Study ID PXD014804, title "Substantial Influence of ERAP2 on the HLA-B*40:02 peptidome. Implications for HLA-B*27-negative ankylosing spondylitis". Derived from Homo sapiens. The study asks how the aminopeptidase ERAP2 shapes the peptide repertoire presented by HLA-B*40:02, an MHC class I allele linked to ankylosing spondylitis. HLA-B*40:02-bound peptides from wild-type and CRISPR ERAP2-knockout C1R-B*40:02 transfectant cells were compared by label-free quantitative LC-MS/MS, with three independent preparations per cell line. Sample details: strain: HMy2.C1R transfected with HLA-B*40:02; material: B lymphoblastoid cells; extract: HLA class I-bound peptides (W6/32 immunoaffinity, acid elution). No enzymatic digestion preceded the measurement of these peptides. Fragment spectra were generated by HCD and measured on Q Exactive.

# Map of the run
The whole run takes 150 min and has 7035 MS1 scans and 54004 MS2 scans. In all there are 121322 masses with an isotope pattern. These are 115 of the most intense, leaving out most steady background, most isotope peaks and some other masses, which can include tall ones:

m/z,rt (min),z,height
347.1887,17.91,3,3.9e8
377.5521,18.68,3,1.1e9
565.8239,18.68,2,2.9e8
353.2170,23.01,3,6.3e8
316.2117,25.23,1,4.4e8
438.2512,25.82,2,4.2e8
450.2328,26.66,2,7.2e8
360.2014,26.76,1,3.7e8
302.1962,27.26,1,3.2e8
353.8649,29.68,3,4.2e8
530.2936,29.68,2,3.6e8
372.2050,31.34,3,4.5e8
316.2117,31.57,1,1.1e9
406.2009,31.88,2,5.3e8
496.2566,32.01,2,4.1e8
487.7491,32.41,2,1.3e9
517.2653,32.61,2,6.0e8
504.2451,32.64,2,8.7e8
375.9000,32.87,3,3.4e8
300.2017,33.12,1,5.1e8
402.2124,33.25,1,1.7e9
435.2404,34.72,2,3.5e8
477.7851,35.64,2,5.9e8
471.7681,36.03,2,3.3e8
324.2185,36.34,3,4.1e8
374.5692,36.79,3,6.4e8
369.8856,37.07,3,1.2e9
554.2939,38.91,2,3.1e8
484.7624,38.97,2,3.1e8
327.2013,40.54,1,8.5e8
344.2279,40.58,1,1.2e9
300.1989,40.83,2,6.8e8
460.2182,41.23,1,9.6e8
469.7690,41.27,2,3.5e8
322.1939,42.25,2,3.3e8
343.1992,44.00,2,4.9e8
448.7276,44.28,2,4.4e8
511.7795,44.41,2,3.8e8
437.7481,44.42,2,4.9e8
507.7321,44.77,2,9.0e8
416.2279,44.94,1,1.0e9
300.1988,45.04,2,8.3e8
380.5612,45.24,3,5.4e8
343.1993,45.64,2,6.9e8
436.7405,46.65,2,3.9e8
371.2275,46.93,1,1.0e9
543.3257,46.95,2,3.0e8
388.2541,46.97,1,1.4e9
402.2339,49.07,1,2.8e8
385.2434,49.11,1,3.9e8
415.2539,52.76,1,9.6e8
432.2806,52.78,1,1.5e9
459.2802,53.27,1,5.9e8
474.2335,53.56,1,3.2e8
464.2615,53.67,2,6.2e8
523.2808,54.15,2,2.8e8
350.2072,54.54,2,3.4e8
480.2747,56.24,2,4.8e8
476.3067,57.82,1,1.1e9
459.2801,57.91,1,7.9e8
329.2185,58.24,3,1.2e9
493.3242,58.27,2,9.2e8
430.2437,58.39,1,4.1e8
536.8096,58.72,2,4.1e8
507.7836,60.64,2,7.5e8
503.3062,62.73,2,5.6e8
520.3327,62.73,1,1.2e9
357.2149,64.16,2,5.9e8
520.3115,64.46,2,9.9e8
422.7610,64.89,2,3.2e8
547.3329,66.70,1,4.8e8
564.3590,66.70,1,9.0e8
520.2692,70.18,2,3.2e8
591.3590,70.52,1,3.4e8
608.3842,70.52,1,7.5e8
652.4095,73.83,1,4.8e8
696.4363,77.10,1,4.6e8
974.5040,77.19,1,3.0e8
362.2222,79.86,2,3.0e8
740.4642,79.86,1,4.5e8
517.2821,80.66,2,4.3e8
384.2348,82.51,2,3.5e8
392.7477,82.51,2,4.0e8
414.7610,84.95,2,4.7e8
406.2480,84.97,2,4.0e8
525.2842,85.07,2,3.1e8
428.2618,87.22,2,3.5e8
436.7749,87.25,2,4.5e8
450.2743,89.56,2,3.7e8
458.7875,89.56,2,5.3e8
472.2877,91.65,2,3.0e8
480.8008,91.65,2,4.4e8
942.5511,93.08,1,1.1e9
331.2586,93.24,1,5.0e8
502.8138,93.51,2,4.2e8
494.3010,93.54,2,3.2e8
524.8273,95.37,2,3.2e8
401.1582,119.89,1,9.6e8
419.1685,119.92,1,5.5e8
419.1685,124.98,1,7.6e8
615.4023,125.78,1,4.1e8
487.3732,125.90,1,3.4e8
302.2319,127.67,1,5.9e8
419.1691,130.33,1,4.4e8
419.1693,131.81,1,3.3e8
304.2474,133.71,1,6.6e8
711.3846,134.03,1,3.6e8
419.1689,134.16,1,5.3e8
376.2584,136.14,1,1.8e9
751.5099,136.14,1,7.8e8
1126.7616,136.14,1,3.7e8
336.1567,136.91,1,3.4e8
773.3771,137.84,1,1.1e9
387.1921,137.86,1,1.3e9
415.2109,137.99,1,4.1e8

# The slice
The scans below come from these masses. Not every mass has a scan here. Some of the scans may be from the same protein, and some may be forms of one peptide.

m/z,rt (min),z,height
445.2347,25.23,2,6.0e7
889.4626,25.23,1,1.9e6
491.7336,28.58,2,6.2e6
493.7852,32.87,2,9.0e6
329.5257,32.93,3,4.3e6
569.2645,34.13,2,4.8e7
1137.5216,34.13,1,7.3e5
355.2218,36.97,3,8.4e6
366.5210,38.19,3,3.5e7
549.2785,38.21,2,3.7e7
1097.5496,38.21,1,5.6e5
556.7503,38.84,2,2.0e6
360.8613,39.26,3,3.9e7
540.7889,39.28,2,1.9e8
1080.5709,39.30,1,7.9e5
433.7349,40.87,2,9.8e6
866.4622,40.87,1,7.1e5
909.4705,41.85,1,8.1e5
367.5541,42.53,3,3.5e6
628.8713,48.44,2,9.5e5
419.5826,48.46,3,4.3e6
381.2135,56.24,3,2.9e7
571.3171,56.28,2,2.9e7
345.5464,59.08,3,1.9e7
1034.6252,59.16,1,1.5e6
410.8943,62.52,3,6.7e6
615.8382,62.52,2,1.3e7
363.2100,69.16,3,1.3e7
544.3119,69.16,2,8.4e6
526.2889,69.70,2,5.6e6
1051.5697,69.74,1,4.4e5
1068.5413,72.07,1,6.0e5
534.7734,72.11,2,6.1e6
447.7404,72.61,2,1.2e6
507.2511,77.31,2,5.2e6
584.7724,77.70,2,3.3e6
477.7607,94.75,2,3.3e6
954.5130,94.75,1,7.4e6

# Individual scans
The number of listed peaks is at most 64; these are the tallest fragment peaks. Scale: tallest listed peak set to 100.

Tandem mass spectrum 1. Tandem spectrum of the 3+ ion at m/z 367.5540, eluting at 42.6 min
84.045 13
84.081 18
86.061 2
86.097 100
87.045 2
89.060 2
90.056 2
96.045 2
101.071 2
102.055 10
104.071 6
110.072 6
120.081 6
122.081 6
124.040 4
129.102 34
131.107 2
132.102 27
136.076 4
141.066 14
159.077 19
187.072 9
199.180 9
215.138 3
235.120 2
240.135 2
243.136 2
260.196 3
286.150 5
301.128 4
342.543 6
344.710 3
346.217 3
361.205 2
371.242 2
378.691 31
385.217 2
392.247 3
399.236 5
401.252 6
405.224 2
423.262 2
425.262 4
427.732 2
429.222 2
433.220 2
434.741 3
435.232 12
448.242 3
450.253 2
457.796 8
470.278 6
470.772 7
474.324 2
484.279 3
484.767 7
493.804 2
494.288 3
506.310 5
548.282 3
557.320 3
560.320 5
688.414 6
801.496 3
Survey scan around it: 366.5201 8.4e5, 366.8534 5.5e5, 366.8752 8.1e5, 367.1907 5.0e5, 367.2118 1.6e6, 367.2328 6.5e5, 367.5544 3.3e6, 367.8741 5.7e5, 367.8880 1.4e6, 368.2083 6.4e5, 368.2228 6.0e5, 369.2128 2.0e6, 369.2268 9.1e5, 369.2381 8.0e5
Likeliest peptide: GELIKHYKI, very strong, 99%
Protein: Tyrosine-protein kinase Blk (BLK, P51451)
Interpreted peaks: {"immonium L/I": 86.097, "y1": 132.102, "a2": 159.077, "immonium K-NH3": 84.081, "immonium E-H2O": 84.045, "immonium E": 102.055, "b2": 187.072, "y7^2+": 457.796, "y6^2+": 401.252, "immonium H": 110.072, "y5": 688.414, "y4": 560.320, "immonium Y": 136.076, "internal HY": 301.128, "y2": 260.196, "internal KHYK": 557.320, "y5^2+": 344.710, "y6": 801.496, "internal EL-CO": 215.138, "internal KHY": 429.222, "y3": 423.262, "internal EL": 243.136}

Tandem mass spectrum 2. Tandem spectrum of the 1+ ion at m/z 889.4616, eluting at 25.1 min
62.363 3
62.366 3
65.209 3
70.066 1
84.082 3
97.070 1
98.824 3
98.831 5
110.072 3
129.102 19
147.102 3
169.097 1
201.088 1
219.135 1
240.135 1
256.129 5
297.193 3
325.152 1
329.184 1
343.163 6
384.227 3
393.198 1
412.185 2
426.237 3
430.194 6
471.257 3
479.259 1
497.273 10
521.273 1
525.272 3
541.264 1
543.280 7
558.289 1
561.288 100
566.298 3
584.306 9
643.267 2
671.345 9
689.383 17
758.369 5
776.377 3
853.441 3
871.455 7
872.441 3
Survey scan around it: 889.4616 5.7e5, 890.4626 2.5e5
Likeliest peptide: AEKPASSSL, very strong, 99%
Protein: Nuclear pore complex protein Nup88 (NUP88, Q99567)
Interpreted peaks: {"y6": 561.288, "y7": 689.383, "b5": 497.273, "b6": 584.306, "b7": 671.345, "y6-H2O": 543.280, "precursor-H2O": 871.455, "internal PASS": 343.163, "internal PASSS": 430.194, "internal PAS": 256.129, "b8": 758.369, "immonium K-NH3": 84.082, "b4": 426.237, "precursor-NH3": 872.441, "internal KPA": 297.193, "b6-H2O": 566.298, "internal KPAS": 384.227, "immonium P": 70.066, "y4": 393.198, "b2": 201.088, "b5-H2O": 479.259, "y2": 219.135, "b3": 329.184, "internal PA": 169.097}

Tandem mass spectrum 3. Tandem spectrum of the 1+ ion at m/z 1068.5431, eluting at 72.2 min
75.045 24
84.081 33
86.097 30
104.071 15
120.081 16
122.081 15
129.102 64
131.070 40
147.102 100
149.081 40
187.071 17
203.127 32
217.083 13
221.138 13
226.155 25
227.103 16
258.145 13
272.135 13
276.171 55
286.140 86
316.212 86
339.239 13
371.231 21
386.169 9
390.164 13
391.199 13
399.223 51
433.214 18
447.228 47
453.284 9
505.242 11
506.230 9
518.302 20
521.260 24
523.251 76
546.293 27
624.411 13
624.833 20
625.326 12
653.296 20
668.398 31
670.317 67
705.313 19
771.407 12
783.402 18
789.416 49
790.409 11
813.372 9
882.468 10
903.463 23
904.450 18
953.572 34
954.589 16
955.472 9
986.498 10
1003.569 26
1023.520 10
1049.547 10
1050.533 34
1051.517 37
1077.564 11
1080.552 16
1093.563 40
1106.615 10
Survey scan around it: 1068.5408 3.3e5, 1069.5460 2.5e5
Likeliest peptide: GEVIFKDNF, strong, 90%
Protein: BBSome complex member BBS2 (BBS2, Q9BXC9)
Interpreted peaks: {"b3": 286.140, "y4": 523.251, "y5": 670.317, "b4": 399.223, "b7": 789.416, "precursor-NH3": 1051.517, "precursor-H2O": 1050.533, "immonium K-NH3": 84.081, "immonium L/I": 86.097, "b5": 546.293, "b8": 903.463, "a4": 371.231, "y5-NH3": 653.296, "y6": 783.402, "b2": 187.071, "immonium F": 120.081, "internal FKD": 391.199, "a3": 258.145, "b7-H2O": 771.407, "y4-H2O": 505.242, "y7": 882.468, "y4-NH3": 506.230}

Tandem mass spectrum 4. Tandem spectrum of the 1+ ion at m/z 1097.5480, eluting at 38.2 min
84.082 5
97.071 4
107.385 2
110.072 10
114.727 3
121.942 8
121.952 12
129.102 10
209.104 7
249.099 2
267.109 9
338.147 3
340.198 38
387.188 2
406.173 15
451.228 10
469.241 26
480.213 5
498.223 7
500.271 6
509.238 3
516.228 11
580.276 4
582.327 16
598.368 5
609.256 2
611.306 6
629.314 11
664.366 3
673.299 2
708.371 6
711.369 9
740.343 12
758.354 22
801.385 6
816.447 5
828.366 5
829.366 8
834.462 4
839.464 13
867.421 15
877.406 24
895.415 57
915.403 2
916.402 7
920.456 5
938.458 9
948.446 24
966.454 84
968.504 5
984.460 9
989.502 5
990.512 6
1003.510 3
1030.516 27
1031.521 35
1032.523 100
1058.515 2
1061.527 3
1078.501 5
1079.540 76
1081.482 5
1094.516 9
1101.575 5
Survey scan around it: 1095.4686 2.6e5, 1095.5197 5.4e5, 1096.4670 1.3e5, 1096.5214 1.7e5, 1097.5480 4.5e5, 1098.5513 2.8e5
Likeliest peptide: EEKEIEHAL, very strong, 99%
Protein: Cell division control protein 6 homolog (CDC6, Q99741)
Interpreted peaks: {"b8": 966.454, "precursor-H2O": 1079.540, "b7": 895.415, "y3": 340.198, "y4": 469.241, "b7-H2O": 877.406, "b8-H2O": 948.446, "b6": 758.354, "y5": 582.327, "a7": 867.421, "y7": 839.464, "b6-H2O": 740.343, "b5": 629.314, "b4": 516.228, "immonium H": 110.072, "y4-H2O": 451.228, "a8": 938.458, "internal EH": 267.109, "y6": 711.369, "internal HA": 209.104, "b4-H2O": 498.223, "internal EKEI": 500.271, "b5-H2O": 611.306, "y8": 968.504, "immonium K-NH3": 84.082, "internal EHA": 338.147, "internal EIEH": 509.238, "b3": 387.188, "internal EH-H2O": 249.099}

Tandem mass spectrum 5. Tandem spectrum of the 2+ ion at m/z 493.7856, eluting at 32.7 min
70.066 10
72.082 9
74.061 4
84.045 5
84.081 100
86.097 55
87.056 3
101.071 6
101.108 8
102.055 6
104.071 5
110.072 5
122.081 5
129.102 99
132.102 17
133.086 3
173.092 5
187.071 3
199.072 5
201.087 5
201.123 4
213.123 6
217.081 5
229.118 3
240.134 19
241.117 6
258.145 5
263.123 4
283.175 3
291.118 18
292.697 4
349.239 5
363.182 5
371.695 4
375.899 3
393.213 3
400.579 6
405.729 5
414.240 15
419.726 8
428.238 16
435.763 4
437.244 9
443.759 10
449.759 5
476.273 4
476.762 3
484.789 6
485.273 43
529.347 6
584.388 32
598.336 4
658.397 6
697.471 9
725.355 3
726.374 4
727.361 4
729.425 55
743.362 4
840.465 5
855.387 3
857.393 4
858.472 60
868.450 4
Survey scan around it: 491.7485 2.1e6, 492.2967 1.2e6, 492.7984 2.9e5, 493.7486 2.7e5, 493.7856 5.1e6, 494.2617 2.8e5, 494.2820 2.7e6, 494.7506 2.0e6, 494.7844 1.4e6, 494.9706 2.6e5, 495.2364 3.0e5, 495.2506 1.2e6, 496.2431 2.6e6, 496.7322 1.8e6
Likeliest peptide: KEAERQLL, very strong, 99%
Protein: Tyrosine-protein kinase Blk (BLK, P51451)
Interpreted peaks: {"immonium K-NH3": 84.081, "y7": 858.472, "immonium L/I": 86.097, "y6": 729.425, "precursor-NH3^2+": 485.273, "b2-H2O": 240.134, "y1": 132.102, "b7^2+": 428.238, "a1": 101.108, "b7-NH3^2+": 419.726, "b2-NH3": 241.117, "immonium E": 102.055, "immonium Q": 101.071, "y4": 529.347, "internal EA-CO": 173.092, "immonium E-H2O": 84.045, "b6-NH3^2+": 363.182, "y7-H2O": 840.465, "b2": 258.145, "internal EA": 201.087, "b6^2+": 371.695, "b6-NH3": 725.355}

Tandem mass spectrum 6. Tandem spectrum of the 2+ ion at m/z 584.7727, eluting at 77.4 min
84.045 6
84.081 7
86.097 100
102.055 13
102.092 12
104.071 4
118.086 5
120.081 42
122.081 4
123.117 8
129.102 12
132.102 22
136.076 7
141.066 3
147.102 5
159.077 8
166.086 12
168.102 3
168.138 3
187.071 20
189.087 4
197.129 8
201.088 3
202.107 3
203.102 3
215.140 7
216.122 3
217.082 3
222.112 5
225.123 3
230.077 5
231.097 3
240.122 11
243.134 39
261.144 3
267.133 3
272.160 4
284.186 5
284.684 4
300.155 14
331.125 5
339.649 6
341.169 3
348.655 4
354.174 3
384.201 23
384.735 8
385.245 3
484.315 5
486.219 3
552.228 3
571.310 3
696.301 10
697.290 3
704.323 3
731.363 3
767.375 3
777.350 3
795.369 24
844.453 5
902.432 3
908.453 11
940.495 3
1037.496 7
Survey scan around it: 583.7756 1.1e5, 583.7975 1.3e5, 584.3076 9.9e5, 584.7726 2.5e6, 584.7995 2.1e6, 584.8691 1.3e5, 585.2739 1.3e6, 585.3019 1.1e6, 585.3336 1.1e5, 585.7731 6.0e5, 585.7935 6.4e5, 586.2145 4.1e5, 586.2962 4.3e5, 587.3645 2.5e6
Likeliest peptide: none found

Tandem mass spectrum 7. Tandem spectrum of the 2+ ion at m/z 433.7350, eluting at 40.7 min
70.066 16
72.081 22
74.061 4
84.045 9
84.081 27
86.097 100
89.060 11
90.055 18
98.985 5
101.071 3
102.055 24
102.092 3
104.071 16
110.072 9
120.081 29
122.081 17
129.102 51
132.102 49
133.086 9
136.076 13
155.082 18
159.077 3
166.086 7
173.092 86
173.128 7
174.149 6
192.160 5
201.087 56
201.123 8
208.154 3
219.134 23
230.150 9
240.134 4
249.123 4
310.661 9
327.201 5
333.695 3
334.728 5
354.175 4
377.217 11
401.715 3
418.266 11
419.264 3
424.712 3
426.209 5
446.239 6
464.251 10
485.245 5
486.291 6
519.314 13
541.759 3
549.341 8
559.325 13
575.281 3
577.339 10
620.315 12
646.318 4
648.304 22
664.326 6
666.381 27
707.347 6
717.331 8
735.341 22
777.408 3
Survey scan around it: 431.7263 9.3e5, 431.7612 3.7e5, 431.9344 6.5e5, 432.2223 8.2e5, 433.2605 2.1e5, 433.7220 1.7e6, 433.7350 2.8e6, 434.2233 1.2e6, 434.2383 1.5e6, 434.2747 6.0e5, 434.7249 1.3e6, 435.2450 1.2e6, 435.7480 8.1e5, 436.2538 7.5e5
Likeliest peptide: AEFTKSIA, very strong, 99%
Protein: Signal peptidase complex subunit 2 (SPCS2, Q15005)
Interpreted peaks: {"immonium L/I": 86.097, "a2": 173.092, "b2": 201.087, "immonium F": 120.081, "immonium K-NH3": 84.081, "y6": 666.381, "immonium E": 102.055, "y1": 90.055, "y5": 519.314, "internal FTK": 377.217, "y4": 418.266, "internal FTKS": 464.251, "immonium E-H2O": 84.045, "y4-NH3^2+": 201.123, "b6": 664.326, "immonium T": 74.061, "b6-H2O": 646.318, "y6^2+": 333.695, "b7": 777.408}

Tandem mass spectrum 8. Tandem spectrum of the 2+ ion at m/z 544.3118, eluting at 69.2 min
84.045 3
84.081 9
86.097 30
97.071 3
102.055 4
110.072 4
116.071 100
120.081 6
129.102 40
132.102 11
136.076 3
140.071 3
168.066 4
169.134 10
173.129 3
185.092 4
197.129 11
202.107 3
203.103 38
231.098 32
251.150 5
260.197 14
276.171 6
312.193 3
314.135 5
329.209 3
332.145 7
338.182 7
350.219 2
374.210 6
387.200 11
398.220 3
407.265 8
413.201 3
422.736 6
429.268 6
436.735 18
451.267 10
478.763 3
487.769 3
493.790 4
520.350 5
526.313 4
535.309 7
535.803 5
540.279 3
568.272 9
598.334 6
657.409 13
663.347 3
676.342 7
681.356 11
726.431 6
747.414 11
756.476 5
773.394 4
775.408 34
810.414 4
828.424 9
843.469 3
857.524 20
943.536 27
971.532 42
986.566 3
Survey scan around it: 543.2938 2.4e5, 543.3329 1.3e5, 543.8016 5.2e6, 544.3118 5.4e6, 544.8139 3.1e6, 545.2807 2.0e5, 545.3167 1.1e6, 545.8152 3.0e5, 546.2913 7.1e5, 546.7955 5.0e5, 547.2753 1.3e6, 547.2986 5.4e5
Likeliest peptide: TETVHIFKL, very strong, 99%
Protein: WD repeat domain phosphoinositide-interacting protein 2 (WIPI2, Q9Y4P8) (or a close relative)
Interpreted peaks: {"a2": 203.103, "b2": 231.098, "immonium L/I": 86.097, "y7": 857.524, "y2": 260.197, "y5": 657.409, "b6": 681.356, "y1": 132.102, "internal TVHI": 451.267, "immonium K-NH3": 84.081, "b7": 828.424, "b5": 568.272, "y3": 407.265, "b3": 332.145, "internal TVH": 338.182, "precursor-H2O^2+": 535.309, "y7^2+": 429.268, "immonium F": 120.081, "y4": 520.350, "y6": 756.476, "b3-H2O": 314.135, "precursor-NH3^2+": 535.803, "internal HIFK": 526.313, "b7-H2O": 810.414, "immonium H": 110.072, "immonium E": 102.055, "y8^2+": 493.790, "b8^2+": 478.763, "b4-H2O": 413.201, "b6-H2O": 663.347, "internal HIF": 398.220, "immonium E-H2O": 84.045, "y5^2+": 329.209, "a5": 540.279, "y8": 986.566, "internal VHI": 350.219}

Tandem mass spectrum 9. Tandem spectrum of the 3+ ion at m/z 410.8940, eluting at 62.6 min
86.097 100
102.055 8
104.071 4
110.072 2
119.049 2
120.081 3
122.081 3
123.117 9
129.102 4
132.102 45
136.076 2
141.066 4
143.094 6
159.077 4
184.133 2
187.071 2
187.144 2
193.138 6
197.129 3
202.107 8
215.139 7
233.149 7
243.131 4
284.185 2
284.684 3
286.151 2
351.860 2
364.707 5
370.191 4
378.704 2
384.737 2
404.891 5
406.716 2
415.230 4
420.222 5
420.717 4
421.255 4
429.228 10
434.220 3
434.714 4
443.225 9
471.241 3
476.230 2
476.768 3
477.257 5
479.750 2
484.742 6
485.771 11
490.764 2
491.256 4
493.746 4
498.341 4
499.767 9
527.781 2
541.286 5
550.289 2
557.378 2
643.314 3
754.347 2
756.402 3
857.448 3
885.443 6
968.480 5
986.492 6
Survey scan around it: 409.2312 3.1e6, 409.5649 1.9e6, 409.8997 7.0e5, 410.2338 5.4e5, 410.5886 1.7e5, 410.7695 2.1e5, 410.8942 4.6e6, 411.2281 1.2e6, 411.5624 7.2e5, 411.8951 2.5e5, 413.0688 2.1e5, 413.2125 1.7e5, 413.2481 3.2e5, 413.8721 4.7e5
Likeliest peptide: REKDNLELTL, very strong, 99%
Protein: Centrosomal protein of 152 kDa (CEP152, O94986)
Interpreted peaks: {"immonium L/I": 86.097, "y1": 132.102, "b8^2+": 499.767, "b7^2+": 443.225, "immonium E": 102.055, "y2-H2O": 215.139, "y2": 233.149, "b7": 885.443, "b9-H2O^2+": 541.286, "precursor-H2O^3+": 404.891, "b7-NH3^2+": 434.714, "b8-NH3^2+": 491.256, "b6-NH3^2+": 370.191, "b6": 756.402, "b7-H2O^2+": 434.220, "a7": 857.448, "b5": 643.314, "b2": 286.151, "b6^2+": 378.704, "b8-H2O^2+": 490.764, "b9^2+": 550.289}

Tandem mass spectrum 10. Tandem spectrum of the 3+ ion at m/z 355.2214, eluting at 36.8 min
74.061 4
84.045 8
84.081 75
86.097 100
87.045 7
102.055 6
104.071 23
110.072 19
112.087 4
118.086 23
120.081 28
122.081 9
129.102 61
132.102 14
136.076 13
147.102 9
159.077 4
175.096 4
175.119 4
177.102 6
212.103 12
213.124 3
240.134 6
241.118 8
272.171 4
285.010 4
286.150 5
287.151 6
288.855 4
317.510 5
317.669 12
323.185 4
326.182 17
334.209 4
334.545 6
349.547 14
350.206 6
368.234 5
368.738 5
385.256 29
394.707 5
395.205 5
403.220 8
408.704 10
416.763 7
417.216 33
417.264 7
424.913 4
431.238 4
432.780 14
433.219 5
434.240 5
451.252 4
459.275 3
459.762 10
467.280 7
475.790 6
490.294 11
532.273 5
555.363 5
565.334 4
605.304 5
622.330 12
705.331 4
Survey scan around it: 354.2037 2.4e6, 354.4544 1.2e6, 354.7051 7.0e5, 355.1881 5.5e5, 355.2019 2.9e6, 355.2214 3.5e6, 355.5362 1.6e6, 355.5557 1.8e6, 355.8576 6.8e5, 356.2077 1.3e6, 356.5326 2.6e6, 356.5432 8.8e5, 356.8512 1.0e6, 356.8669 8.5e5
Likeliest peptide: KELKGFKTI, strong, 90%
Protein: Cell division control protein 6 homolog (CDC6, Q99741)
Interpreted peaks: {"immonium L/I": 86.097, "immonium K-NH3": 84.081, "immonium F": 120.081, "y1": 132.102, "precursor-NH3^3+": 349.547, "y4-H2O": 490.294, "y8-NH3^2+": 459.762, "immonium E-H2O": 84.045, "b2-NH3": 241.118, "b2-H2O": 240.134, "immonium E": 102.055, "internal GFKT": 434.240, "y5": 565.334, "immonium T": 74.061, "y8-H2O^2+": 459.275}

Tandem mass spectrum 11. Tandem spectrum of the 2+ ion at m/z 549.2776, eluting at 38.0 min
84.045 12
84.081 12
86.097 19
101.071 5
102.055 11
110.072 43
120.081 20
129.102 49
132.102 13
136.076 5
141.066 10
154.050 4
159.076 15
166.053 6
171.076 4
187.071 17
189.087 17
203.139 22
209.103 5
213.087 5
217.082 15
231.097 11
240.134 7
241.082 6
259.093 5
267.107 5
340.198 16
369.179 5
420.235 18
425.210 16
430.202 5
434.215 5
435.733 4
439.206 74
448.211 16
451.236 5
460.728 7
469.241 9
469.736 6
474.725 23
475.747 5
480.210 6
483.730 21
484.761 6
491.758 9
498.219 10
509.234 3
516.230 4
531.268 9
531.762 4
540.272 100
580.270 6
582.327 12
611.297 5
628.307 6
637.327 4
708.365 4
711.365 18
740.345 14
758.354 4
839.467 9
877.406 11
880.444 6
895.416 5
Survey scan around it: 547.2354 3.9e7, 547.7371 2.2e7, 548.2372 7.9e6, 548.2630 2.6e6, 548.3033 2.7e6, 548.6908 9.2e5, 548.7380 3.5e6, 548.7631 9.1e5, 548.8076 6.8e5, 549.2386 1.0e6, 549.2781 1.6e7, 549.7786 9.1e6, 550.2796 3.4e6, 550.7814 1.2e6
Same neutral mass as scan 4, in a different charge state and at about the same time. Recurring here: that scan's b4, b6, b7, y3, y4, y5, y6 and y7.
Likeliest peptide: EEKEIEHAL, very strong, 99%
Protein: Cell division control protein 6 homolog (CDC6, Q99741)
Interpreted peaks: {"precursor-H2O^2+": 540.272, "b7-H2O^2+": 439.206, "immonium H": 110.072, "b8-H2O^2+": 474.725, "y2": 203.139, "b8^2+": 483.730, "immonium L/I": 86.097, "y7^2+": 420.235, "y6": 711.365, "b7^2+": 448.211, "y3": 340.198, "b6-H2O": 740.345, "y1": 132.102, "immonium K-NH3": 84.081, "immonium E-H2O": 84.045, "y5": 582.327, "a1": 102.055, "a2": 231.097, "b7-H2O": 877.406, "b4-H2O": 498.219, "y7": 839.467, "y4": 469.241, "b2-H2O": 241.082, "y8^2+": 484.761, "b3-H2O": 369.179, "b2": 259.093, "b7": 895.416, "y8-H2O^2+": 475.747, "internal EH": 267.107, "internal HA": 209.103, "b4": 516.230, "b6": 758.354, "internal EIEH": 509.234}

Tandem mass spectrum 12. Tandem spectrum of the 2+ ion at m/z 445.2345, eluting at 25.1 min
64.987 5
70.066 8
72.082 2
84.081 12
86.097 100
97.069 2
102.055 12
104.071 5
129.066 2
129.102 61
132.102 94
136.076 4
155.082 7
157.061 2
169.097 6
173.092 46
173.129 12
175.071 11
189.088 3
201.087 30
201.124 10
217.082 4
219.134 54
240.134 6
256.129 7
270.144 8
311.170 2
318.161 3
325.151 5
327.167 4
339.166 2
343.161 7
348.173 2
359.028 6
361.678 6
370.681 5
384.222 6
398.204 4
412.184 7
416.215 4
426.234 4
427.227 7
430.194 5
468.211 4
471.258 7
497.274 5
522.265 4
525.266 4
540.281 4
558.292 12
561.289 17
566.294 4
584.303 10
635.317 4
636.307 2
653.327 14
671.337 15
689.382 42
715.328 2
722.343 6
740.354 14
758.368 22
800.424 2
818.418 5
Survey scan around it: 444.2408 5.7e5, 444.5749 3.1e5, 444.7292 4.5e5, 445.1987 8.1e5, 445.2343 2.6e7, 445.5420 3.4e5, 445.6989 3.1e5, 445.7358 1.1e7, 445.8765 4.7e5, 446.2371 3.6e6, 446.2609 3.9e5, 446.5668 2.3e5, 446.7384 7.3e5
Same neutral mass as scan 2, in a different charge state and at about the same time. Recurring here: scan 2's b4, b5, b6, b7, b8, y2, y6 and y7.
Likeliest peptide: AEKPASSSL, very strong, 99%
Protein: Nuclear pore complex protein Nup88 (NUP88, Q99567)
Interpreted peaks: {"immonium L/I": 86.097, "y1": 132.102, "y2": 219.134, "a2": 173.092, "y7": 689.382, "b2": 201.087, "b8": 758.368, "y6": 561.289, "b7": 671.337, "b8-H2O": 740.354, "b7-H2O": 653.327, "immonium K-NH3": 84.081, "immonium E": 102.055, "internal SS": 175.071, "b6": 584.303, "y2-H2O": 201.124, "immonium P": 70.066, "internal PAS": 256.129, "internal PASS": 343.161, "b5-H2O^2+": 240.134, "internal KPAS": 384.222, "internal PA": 169.097, "y8": 818.418, "b8-H2O^2+": 370.681, "internal PASSS": 430.194, "b5": 497.274, "b4": 426.234, "b6-H2O": 566.294, "b7-H2O^2+": 327.167, "b3-H2O": 311.170, "internal SS-H2O": 157.061}

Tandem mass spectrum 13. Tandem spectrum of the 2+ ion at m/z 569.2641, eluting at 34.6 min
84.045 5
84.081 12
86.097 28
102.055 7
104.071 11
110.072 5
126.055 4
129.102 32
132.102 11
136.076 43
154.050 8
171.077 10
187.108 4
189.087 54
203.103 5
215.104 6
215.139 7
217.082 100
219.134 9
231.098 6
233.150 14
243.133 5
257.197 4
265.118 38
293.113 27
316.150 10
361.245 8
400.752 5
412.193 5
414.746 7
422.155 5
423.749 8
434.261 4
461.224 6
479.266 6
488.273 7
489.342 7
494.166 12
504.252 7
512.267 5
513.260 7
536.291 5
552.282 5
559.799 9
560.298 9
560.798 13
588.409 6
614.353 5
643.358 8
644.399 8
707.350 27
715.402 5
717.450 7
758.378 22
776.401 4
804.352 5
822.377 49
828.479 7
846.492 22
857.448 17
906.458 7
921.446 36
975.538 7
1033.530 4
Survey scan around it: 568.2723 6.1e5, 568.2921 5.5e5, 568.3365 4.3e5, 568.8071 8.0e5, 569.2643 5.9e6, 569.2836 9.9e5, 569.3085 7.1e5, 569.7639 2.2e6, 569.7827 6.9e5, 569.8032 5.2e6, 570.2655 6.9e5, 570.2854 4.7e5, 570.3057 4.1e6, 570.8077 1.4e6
Likeliest peptide: SEVDGNRM[Oxidation]TL, very strong, 99%
Protein: Cell division control protein 6 homolog (CDC6, Q99741)
Interpreted peaks: {"b2": 217.082, "a2": 189.087, "y7": 822.377, "y8": 921.446, "immonium L/I": 86.097, "y6": 707.350, "y7-CH4SO": 758.378, "y8-CH4SO": 857.448, "y2": 233.150, "y1": 132.102, "b3": 316.150, "immonium E": 102.055, "y2-H2O": 215.139, "y8^2+": 461.224, "internal VD": 215.104, "y4": 536.291, "immonium E-H2O": 84.045, "internal VD-CO": 187.108}
Likely also present: YEEEVKKTL, charge 2, m/z 569.80; its peaks: b2 293.113, y3 361.245, b3 422.155, y4 489.342, y5 588.409, y6 717.450, y7 846.492, b7 906.458, y8 975.538

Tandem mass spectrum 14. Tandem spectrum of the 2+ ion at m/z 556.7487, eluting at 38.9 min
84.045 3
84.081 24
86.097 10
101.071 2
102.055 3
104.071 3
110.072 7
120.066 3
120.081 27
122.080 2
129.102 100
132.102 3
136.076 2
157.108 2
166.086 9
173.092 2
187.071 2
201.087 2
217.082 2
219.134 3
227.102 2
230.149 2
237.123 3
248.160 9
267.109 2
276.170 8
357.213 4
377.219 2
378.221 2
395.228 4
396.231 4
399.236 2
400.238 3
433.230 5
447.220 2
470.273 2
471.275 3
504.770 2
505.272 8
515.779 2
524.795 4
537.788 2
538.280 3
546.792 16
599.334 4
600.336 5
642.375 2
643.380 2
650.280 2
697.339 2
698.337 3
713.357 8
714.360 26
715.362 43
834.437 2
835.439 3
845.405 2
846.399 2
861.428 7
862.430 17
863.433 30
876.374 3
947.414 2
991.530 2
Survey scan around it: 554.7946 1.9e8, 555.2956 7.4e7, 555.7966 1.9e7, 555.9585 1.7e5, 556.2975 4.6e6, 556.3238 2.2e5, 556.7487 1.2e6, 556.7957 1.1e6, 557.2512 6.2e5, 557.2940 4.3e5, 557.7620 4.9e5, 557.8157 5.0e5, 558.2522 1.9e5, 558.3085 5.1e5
Likeliest peptide: KEGTM[Oxidation]SPEAF, very weak, 30%
Protein: Tyrosine-protein kinase Blk (BLK, P51451), if the peptide is right
Interpreted peaks: {"immonium F": 120.081, "immonium K-NH3": 84.081, "y1": 166.086, "b8": 876.374, "immonium E": 102.055, "y2": 237.123, "immonium E-H2O": 84.045, "b9": 947.414, "a2": 230.149, "b6": 650.280}

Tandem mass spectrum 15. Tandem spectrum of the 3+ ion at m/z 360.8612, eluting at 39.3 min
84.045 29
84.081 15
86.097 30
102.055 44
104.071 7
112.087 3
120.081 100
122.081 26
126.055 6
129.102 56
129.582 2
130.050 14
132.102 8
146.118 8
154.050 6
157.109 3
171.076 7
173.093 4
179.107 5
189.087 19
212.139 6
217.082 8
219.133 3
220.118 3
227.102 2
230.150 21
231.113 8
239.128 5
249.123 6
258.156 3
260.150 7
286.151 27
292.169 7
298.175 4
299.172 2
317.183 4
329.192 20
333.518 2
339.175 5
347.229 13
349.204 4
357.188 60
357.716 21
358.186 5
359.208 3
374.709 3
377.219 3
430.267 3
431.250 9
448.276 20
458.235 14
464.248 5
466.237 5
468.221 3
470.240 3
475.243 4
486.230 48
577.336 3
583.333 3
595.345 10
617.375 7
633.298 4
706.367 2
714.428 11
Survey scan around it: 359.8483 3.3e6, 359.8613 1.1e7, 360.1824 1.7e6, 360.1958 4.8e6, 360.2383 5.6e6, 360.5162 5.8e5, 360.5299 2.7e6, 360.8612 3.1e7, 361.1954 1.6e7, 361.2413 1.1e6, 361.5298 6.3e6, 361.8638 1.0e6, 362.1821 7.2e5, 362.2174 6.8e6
Likeliest peptide: REAEFTKSI, very strong, 99%
Protein: Signal peptidase complex subunit 2 (SPCS2, Q15005)
Interpreted peaks: {"immonium F": 120.081, "b3": 357.188, "b4": 486.230, "immonium E": 102.055, "immonium L/I": 86.097, "immonium E-H2O": 84.045, "b2": 286.151, "internal TK": 230.150, "a3": 329.192, "y4": 448.276, "immonium K-NH3": 84.081, "a4": 458.235, "y3": 347.229, "y5": 595.345, "y4-NH3": 431.250, "y1": 132.102, "internal FT-H2O": 231.113, "internal FT": 249.123, "internal TK-H2O": 212.139, "b3-H2O": 339.175, "b8-H2O^2+": 466.237, "internal FTKS": 464.248, "internal TKS": 317.183, "y5^2+": 298.175, "b8^2+": 475.243, "b5": 633.298, "immonium R-NH3": 112.087, "y5-H2O": 577.336, "y2": 219.133, "b4-H2O": 468.221, "y4-H2O": 430.267, "internal FTK-H2O": 359.208, "a2": 258.156, "internal FTK": 377.219, "internal TKS-H2O": 299.172}

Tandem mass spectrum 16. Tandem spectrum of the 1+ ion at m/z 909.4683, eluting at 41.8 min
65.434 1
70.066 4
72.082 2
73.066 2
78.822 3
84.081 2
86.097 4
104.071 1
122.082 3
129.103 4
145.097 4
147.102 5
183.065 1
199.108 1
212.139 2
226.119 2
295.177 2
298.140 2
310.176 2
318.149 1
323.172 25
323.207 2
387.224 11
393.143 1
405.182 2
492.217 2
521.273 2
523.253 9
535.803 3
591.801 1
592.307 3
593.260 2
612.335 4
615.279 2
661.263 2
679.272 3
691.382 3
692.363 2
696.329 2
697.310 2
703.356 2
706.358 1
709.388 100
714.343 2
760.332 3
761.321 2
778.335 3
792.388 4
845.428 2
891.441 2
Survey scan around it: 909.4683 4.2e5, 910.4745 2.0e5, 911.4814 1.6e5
Likeliest peptide: AEPPQPTAV, very strong, 99%
Protein: Microtubule-associated protein 4 (MAP4, P27816)
Interpreted peaks: {"y7": 709.388, "internal PPQ": 323.172, "y4": 387.224, "b5": 523.253, "immonium P": 70.066, "b8": 792.388, "y6": 612.335, "y7-H2O": 691.382, "internal PPQPTA": 592.307, "internal PQ": 226.119, "y7-NH3": 692.363, "immonium V": 72.082, "b3": 298.140, "internal PPQPT": 521.273, "internal PT": 199.108}

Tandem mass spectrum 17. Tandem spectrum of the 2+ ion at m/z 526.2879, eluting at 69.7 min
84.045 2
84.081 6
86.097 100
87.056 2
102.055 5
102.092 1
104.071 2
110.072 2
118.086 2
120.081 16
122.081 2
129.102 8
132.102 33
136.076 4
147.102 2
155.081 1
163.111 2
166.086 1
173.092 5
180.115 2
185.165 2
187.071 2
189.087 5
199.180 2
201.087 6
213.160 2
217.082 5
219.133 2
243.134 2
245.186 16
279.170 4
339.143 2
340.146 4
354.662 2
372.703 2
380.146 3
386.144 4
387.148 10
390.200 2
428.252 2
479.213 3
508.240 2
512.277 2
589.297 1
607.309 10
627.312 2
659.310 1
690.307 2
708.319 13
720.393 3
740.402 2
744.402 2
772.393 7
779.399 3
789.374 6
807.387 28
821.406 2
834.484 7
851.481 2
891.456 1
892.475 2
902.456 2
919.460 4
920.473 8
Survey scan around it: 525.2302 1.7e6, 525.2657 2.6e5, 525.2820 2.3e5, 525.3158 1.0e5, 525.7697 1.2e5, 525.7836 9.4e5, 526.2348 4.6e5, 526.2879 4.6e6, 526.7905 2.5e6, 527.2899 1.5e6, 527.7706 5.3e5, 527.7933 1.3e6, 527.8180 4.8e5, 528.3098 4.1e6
Likeliest peptide: AEKSYEVLL, very strong, 98%
Protein: E3 ubiquitin-protein ligase UBR3 (UBR3, Q6ZT12)
Interpreted peaks: {"immonium L/I": 86.097, "y1": 132.102, "b7": 807.387, "y2": 245.186, "b6": 708.319, "b8": 920.473, "immonium K-NH3": 84.081, "b2": 201.087, "b7-H2O": 789.374, "a2": 173.092, "immonium E": 102.055, "immonium Y": 136.076, "internal SYEV": 479.213, "internal SYE": 380.146, "internal VL": 213.160, "internal VL-CO": 185.165, "immonium E-H2O": 84.045, "internal EKSY": 508.240, "b6^2+": 354.662, "b6-H2O": 690.307, "a8": 892.475, "y7": 851.481, "b8-H2O": 902.456}

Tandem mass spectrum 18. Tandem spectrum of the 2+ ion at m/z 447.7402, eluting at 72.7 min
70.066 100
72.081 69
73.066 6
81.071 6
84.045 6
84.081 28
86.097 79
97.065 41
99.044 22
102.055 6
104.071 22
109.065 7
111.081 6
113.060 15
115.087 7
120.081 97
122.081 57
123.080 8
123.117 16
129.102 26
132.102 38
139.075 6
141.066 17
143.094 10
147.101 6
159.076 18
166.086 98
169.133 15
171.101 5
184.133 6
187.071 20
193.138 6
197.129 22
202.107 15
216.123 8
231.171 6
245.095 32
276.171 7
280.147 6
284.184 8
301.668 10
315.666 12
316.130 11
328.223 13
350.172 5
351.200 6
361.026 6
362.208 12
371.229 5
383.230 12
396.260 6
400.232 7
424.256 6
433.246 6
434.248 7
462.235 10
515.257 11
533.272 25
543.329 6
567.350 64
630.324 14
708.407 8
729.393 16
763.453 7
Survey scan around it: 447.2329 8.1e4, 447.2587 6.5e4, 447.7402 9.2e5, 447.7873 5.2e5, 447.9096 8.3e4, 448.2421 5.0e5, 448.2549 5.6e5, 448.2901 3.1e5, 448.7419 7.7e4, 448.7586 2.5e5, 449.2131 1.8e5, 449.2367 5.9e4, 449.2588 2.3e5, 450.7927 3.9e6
Likeliest peptide: ADFKAPVF, very strong, 99%
Protein: E3 ubiquitin-protein ligase UBR3 (UBR3, Q6ZT12)
Interpreted peaks: {"immonium P": 70.066, "y1": 166.086, "immonium F": 120.081, "immonium V": 72.081, "immonium K-NH3": 84.081, "b5": 533.272, "internal PV": 197.129, "b2": 187.071, "a2": 159.076, "b7": 729.393, "internal PV-CO": 169.133, "b6": 630.324, "y3": 362.208, "b6^2+": 315.666, "b3-H2O": 316.130, "b5-H2O": 515.257, "b4": 462.235, "y6": 708.407, "internal FK": 276.171, "internal KAPV": 396.260, "y4": 433.246}

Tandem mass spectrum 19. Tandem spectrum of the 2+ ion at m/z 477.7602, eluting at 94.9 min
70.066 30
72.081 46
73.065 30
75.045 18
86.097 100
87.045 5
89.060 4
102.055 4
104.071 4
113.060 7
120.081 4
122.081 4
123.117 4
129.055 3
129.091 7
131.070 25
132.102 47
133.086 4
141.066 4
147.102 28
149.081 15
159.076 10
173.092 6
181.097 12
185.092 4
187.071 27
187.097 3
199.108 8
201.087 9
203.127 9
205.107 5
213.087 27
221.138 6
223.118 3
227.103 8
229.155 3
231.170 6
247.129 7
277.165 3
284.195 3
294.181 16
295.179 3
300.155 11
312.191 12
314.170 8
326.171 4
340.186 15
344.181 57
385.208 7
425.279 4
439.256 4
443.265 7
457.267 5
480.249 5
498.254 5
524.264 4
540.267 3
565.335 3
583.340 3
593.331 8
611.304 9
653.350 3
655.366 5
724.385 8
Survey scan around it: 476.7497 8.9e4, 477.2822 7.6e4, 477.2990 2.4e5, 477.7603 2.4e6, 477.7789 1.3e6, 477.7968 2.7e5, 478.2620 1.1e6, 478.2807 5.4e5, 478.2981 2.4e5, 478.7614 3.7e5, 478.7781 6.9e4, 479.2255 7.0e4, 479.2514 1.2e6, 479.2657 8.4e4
Likeliest peptide: GELPTIPDL, very strong, 99%
Protein: Ras GTPase-activating-like protein IQGAP3 (IQGAP3, Q86VI3)
Interpreted peaks: {"immonium L/I": 86.097, "y3": 344.181, "y1": 132.102, "immonium P": 70.066, "b2": 187.071, "internal PD": 213.087, "internal LPT-H2O": 294.181, "internal ELP": 340.186, "internal LPT": 312.191, "internal PT-H2O": 181.097, "b3": 300.155, "a2": 159.076, "internal PT": 199.108, "b6-H2O": 593.331, "y2": 247.129, "b5-H2O": 480.249, "b5": 498.254, "y6": 655.366, "y4": 457.267, "y4-H2O": 439.256, "internal PD-CO": 185.092, "immonium E": 102.055, "y3-H2O": 326.171, "internal LPTI": 425.279}

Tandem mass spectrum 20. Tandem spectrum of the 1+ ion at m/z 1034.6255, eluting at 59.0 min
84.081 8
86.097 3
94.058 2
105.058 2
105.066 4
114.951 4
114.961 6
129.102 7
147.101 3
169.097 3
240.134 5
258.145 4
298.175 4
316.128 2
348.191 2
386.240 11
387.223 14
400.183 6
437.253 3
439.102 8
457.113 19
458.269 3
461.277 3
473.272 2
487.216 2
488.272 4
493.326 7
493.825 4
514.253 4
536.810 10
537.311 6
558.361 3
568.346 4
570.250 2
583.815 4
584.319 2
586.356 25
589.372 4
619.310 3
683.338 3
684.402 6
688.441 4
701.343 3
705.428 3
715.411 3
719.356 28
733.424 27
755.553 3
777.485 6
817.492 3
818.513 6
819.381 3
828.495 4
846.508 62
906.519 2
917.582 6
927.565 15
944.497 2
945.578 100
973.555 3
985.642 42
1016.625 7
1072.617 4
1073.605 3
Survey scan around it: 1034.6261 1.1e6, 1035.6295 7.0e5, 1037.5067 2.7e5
Likeliest peptide: KEKSIFLVA, very strong, 99%
Protein: Signal peptidase complex subunit 2 (SPCS2, Q15005)
Interpreted peaks: {"b8": 945.578, "b7": 846.508, "b6": 733.424, "b5": 586.356, "b8-H2O": 927.565, "b3": 386.240, "immonium K-NH3": 84.081, "a8": 917.582, "a7": 818.513, "y7": 777.485, "b5-H2O": 568.346, "b7-H2O": 828.495, "b2": 258.145, "internal SIFL": 461.277, "b6-H2O": 715.411, "immonium L/I": 86.097, "a5": 558.361, "a6": 705.428, "b4": 473.272, "internal SIF": 348.191}

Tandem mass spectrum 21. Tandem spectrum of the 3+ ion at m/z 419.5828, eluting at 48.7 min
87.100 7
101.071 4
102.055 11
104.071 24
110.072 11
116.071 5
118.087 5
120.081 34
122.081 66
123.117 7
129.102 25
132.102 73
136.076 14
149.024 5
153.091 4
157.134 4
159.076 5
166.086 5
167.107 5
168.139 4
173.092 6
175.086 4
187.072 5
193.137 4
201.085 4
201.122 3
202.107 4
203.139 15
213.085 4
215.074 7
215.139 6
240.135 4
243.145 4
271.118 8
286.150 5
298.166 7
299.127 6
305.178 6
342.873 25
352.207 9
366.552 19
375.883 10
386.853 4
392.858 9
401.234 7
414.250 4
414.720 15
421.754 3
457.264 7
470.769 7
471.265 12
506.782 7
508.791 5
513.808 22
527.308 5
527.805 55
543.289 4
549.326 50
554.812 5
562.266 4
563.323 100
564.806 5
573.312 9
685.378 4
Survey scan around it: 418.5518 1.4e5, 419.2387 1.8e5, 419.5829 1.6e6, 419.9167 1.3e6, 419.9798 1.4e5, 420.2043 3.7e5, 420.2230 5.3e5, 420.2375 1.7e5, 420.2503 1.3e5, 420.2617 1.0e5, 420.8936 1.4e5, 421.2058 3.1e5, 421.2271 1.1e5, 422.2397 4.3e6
Likeliest peptide: REKEERILAL, very strong, 99%
Protein: Angiomotin-like protein 1 (AMOTL1, Q8IY63) (or a close relative)
Interpreted peaks: {"b9^2+": 563.323, "y1": 132.102, "b8^2+": 527.805, "y2": 203.139, "b6^2+": 414.720, "b7^2+": 471.265, "immonium E": 102.055, "b2": 286.150, "b9-NH3^2+": 554.812, "b3": 414.250, "b4": 543.289}

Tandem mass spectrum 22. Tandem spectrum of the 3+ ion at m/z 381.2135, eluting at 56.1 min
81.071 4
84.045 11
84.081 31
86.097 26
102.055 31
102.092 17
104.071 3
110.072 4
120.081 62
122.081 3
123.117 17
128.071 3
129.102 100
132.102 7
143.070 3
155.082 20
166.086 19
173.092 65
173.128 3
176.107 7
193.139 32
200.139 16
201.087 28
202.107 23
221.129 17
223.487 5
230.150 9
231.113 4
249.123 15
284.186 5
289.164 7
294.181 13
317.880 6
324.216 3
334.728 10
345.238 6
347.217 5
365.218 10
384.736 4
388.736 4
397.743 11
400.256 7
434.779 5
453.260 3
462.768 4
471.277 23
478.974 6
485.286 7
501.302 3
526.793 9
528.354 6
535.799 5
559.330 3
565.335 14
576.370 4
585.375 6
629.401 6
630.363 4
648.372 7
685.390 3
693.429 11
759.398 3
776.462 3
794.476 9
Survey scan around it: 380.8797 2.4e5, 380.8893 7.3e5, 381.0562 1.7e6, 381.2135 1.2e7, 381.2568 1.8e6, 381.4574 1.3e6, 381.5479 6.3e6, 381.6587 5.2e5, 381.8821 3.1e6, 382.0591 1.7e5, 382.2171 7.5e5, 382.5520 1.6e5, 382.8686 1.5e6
Against scan 7, the neutral mass is about 275.16 Da heavier. Recurring here: scan 7's b2. Shifted by that mass, divided by the ion's charge: scan 7's y1 to 365.218 (y3 here), y4 to 693.429 (y6 here), y5 to 794.476 (y7 here), y6^2+ to 471.277 (y8^2+ here).
Likeliest peptide: AEFTKSIAKF, very strong, 99%
Protein: Signal peptidase complex subunit 2 (SPCS2, Q15005)
Interpreted peaks: {"a2": 173.092, "immonium F": 120.081, "immonium E": 102.055, "immonium K-NH3": 84.081, "b2": 201.087, "immonium L/I": 86.097, "y8^2+": 471.277, "y1": 166.086, "y5": 565.335, "y2": 294.181, "y7^2+": 397.743, "y6": 693.429, "immonium E-H2O": 84.045, "y3": 365.218, "y9-H2O^2+": 526.793, "y7": 794.476, "internal KSIA": 400.256, "y6^2+": 347.217, "y9^2+": 535.799, "y7-H2O^2+": 388.736, "y8-NH3^2+": 462.768, "y7-H2O": 776.462, "b7-H2O": 759.398}

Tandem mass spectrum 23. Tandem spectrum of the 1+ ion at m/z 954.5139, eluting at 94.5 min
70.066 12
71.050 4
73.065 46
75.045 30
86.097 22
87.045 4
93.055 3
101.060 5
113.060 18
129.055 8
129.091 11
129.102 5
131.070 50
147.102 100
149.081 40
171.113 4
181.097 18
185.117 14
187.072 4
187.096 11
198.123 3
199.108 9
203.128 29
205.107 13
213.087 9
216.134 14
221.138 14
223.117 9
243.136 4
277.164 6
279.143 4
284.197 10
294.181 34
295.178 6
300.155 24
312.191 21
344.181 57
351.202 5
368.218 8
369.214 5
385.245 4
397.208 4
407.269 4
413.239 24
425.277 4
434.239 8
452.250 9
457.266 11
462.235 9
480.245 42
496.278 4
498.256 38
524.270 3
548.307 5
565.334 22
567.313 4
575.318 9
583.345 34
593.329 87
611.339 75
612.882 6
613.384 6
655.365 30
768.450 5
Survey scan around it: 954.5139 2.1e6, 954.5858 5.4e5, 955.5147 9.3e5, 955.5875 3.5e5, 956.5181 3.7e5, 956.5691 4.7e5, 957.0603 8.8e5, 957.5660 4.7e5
The same neutral mass as scan 19, at another charge and at about the same time. Recurring here: that scan's b2, b3, b5, y3, y4 and y6.
Likeliest peptide: GELPTIPDL, very strong, 99%
Protein: Ras GTPase-activating-like protein IQGAP3 (IQGAP3, Q86VI3)
Interpreted peaks: {"b6-H2O": 593.329, "b6": 611.339, "y3": 344.181, "b5-H2O": 480.245, "b5": 498.256, "a6": 583.345, "internal LPT-H2O": 294.181, "y6": 655.365, "b3": 300.155, "immonium L/I": 86.097, "internal LPT": 312.191, "immonium P": 70.066, "y4": 457.266, "a4": 369.214, "y7": 768.450, "b4": 397.208, "b2": 187.072, "internal LPTI": 425.277, "internal PTIPD": 524.270}

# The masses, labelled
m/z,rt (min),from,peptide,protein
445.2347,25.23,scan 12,AEKPASSSL,NUP88
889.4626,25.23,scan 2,AEKPASSSL,NUP88
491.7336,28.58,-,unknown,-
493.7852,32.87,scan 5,KEAERQLL,BLK
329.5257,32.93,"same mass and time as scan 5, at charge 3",KEAERQLL,BLK
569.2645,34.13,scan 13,SEVDGNRM[Oxidation]TL,CDC6
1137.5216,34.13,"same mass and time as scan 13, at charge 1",SEVDGNRM[Oxidation]TL,CDC6
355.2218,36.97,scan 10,KELKGFKTI,CDC6
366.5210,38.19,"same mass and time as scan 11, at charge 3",EEKEIEHAL,CDC6
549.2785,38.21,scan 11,EEKEIEHAL,CDC6
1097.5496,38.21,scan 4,EEKEIEHAL,CDC6
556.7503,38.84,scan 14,KEGTM[Oxidation]SPEAF (only a guess),"BLK, if the peptide is right"
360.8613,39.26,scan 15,REAEFTKSI,SPCS2
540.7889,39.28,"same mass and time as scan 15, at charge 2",REAEFTKSI,SPCS2
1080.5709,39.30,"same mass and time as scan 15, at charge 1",REAEFTKSI,SPCS2
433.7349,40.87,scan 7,AEFTKSIA,SPCS2
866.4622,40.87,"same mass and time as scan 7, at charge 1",AEFTKSIA,SPCS2
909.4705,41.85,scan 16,AEPPQPTAV,MAP4
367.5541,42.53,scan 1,GELIKHYKI,BLK
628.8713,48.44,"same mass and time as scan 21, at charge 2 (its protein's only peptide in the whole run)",REKEERILAL,AMOTL1 (or a close relative) (rests on one peptide)
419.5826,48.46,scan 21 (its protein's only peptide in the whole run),REKEERILAL,AMOTL1 (or a close relative) (rests on one peptide)
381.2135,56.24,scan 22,AEFTKSIAKF,SPCS2
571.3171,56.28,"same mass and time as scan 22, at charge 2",AEFTKSIAKF,SPCS2
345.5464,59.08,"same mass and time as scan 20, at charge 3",KEKSIFLVA,SPCS2
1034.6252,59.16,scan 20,KEKSIFLVA,SPCS2
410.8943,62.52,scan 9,REKDNLELTL,CEP152
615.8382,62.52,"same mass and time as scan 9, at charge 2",REKDNLELTL,CEP152
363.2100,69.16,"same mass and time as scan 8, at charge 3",TETVHIFKL,WIPI2 (or a close relative)
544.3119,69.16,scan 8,TETVHIFKL,WIPI2 (or a close relative)
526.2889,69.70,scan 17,AEKSYEVLL,UBR3
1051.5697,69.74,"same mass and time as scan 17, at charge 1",AEKSYEVLL,UBR3
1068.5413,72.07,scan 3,GEVIFKDNF,BBS2
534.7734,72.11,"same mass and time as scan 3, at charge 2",GEVIFKDNF,BBS2
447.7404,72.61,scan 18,ADFKAPVF,UBR3
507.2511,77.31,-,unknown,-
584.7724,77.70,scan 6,unknown,-
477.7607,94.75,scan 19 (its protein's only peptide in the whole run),GELPTIPDL,IQGAP3 (rests on one peptide)
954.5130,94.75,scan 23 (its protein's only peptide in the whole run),GELPTIPDL,IQGAP3 (rests on one peptide)

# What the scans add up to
- Scans 1 and 5: 2 peptides of Tyrosine-protein kinase Blk (BLK, P51451). These scans cover residues 132-139 and 171-179 of its 505 residues. Scan 14 may belong here too.
- Scans 4, 10, 11 and 13: 3 peptides of Cell division control protein 6 homolog (CDC6, Q99741). These scans cover residues 221-229, 439-448 and 537-545 of its 560 residues.
- Scans 7, 15, 20 and 22: 4 peptides of Signal peptidase complex subunit 2 (SPCS2, Q15005). These scans cover residues 135-143 and 185-196 of its 226 residues.
- Scans 17 and 18: 2 peptides of E3 ubiquitin-protein ligase UBR3 (UBR3, Q6ZT12). These scans cover residues 834-841 and 1600-1608 of its 1888 residues.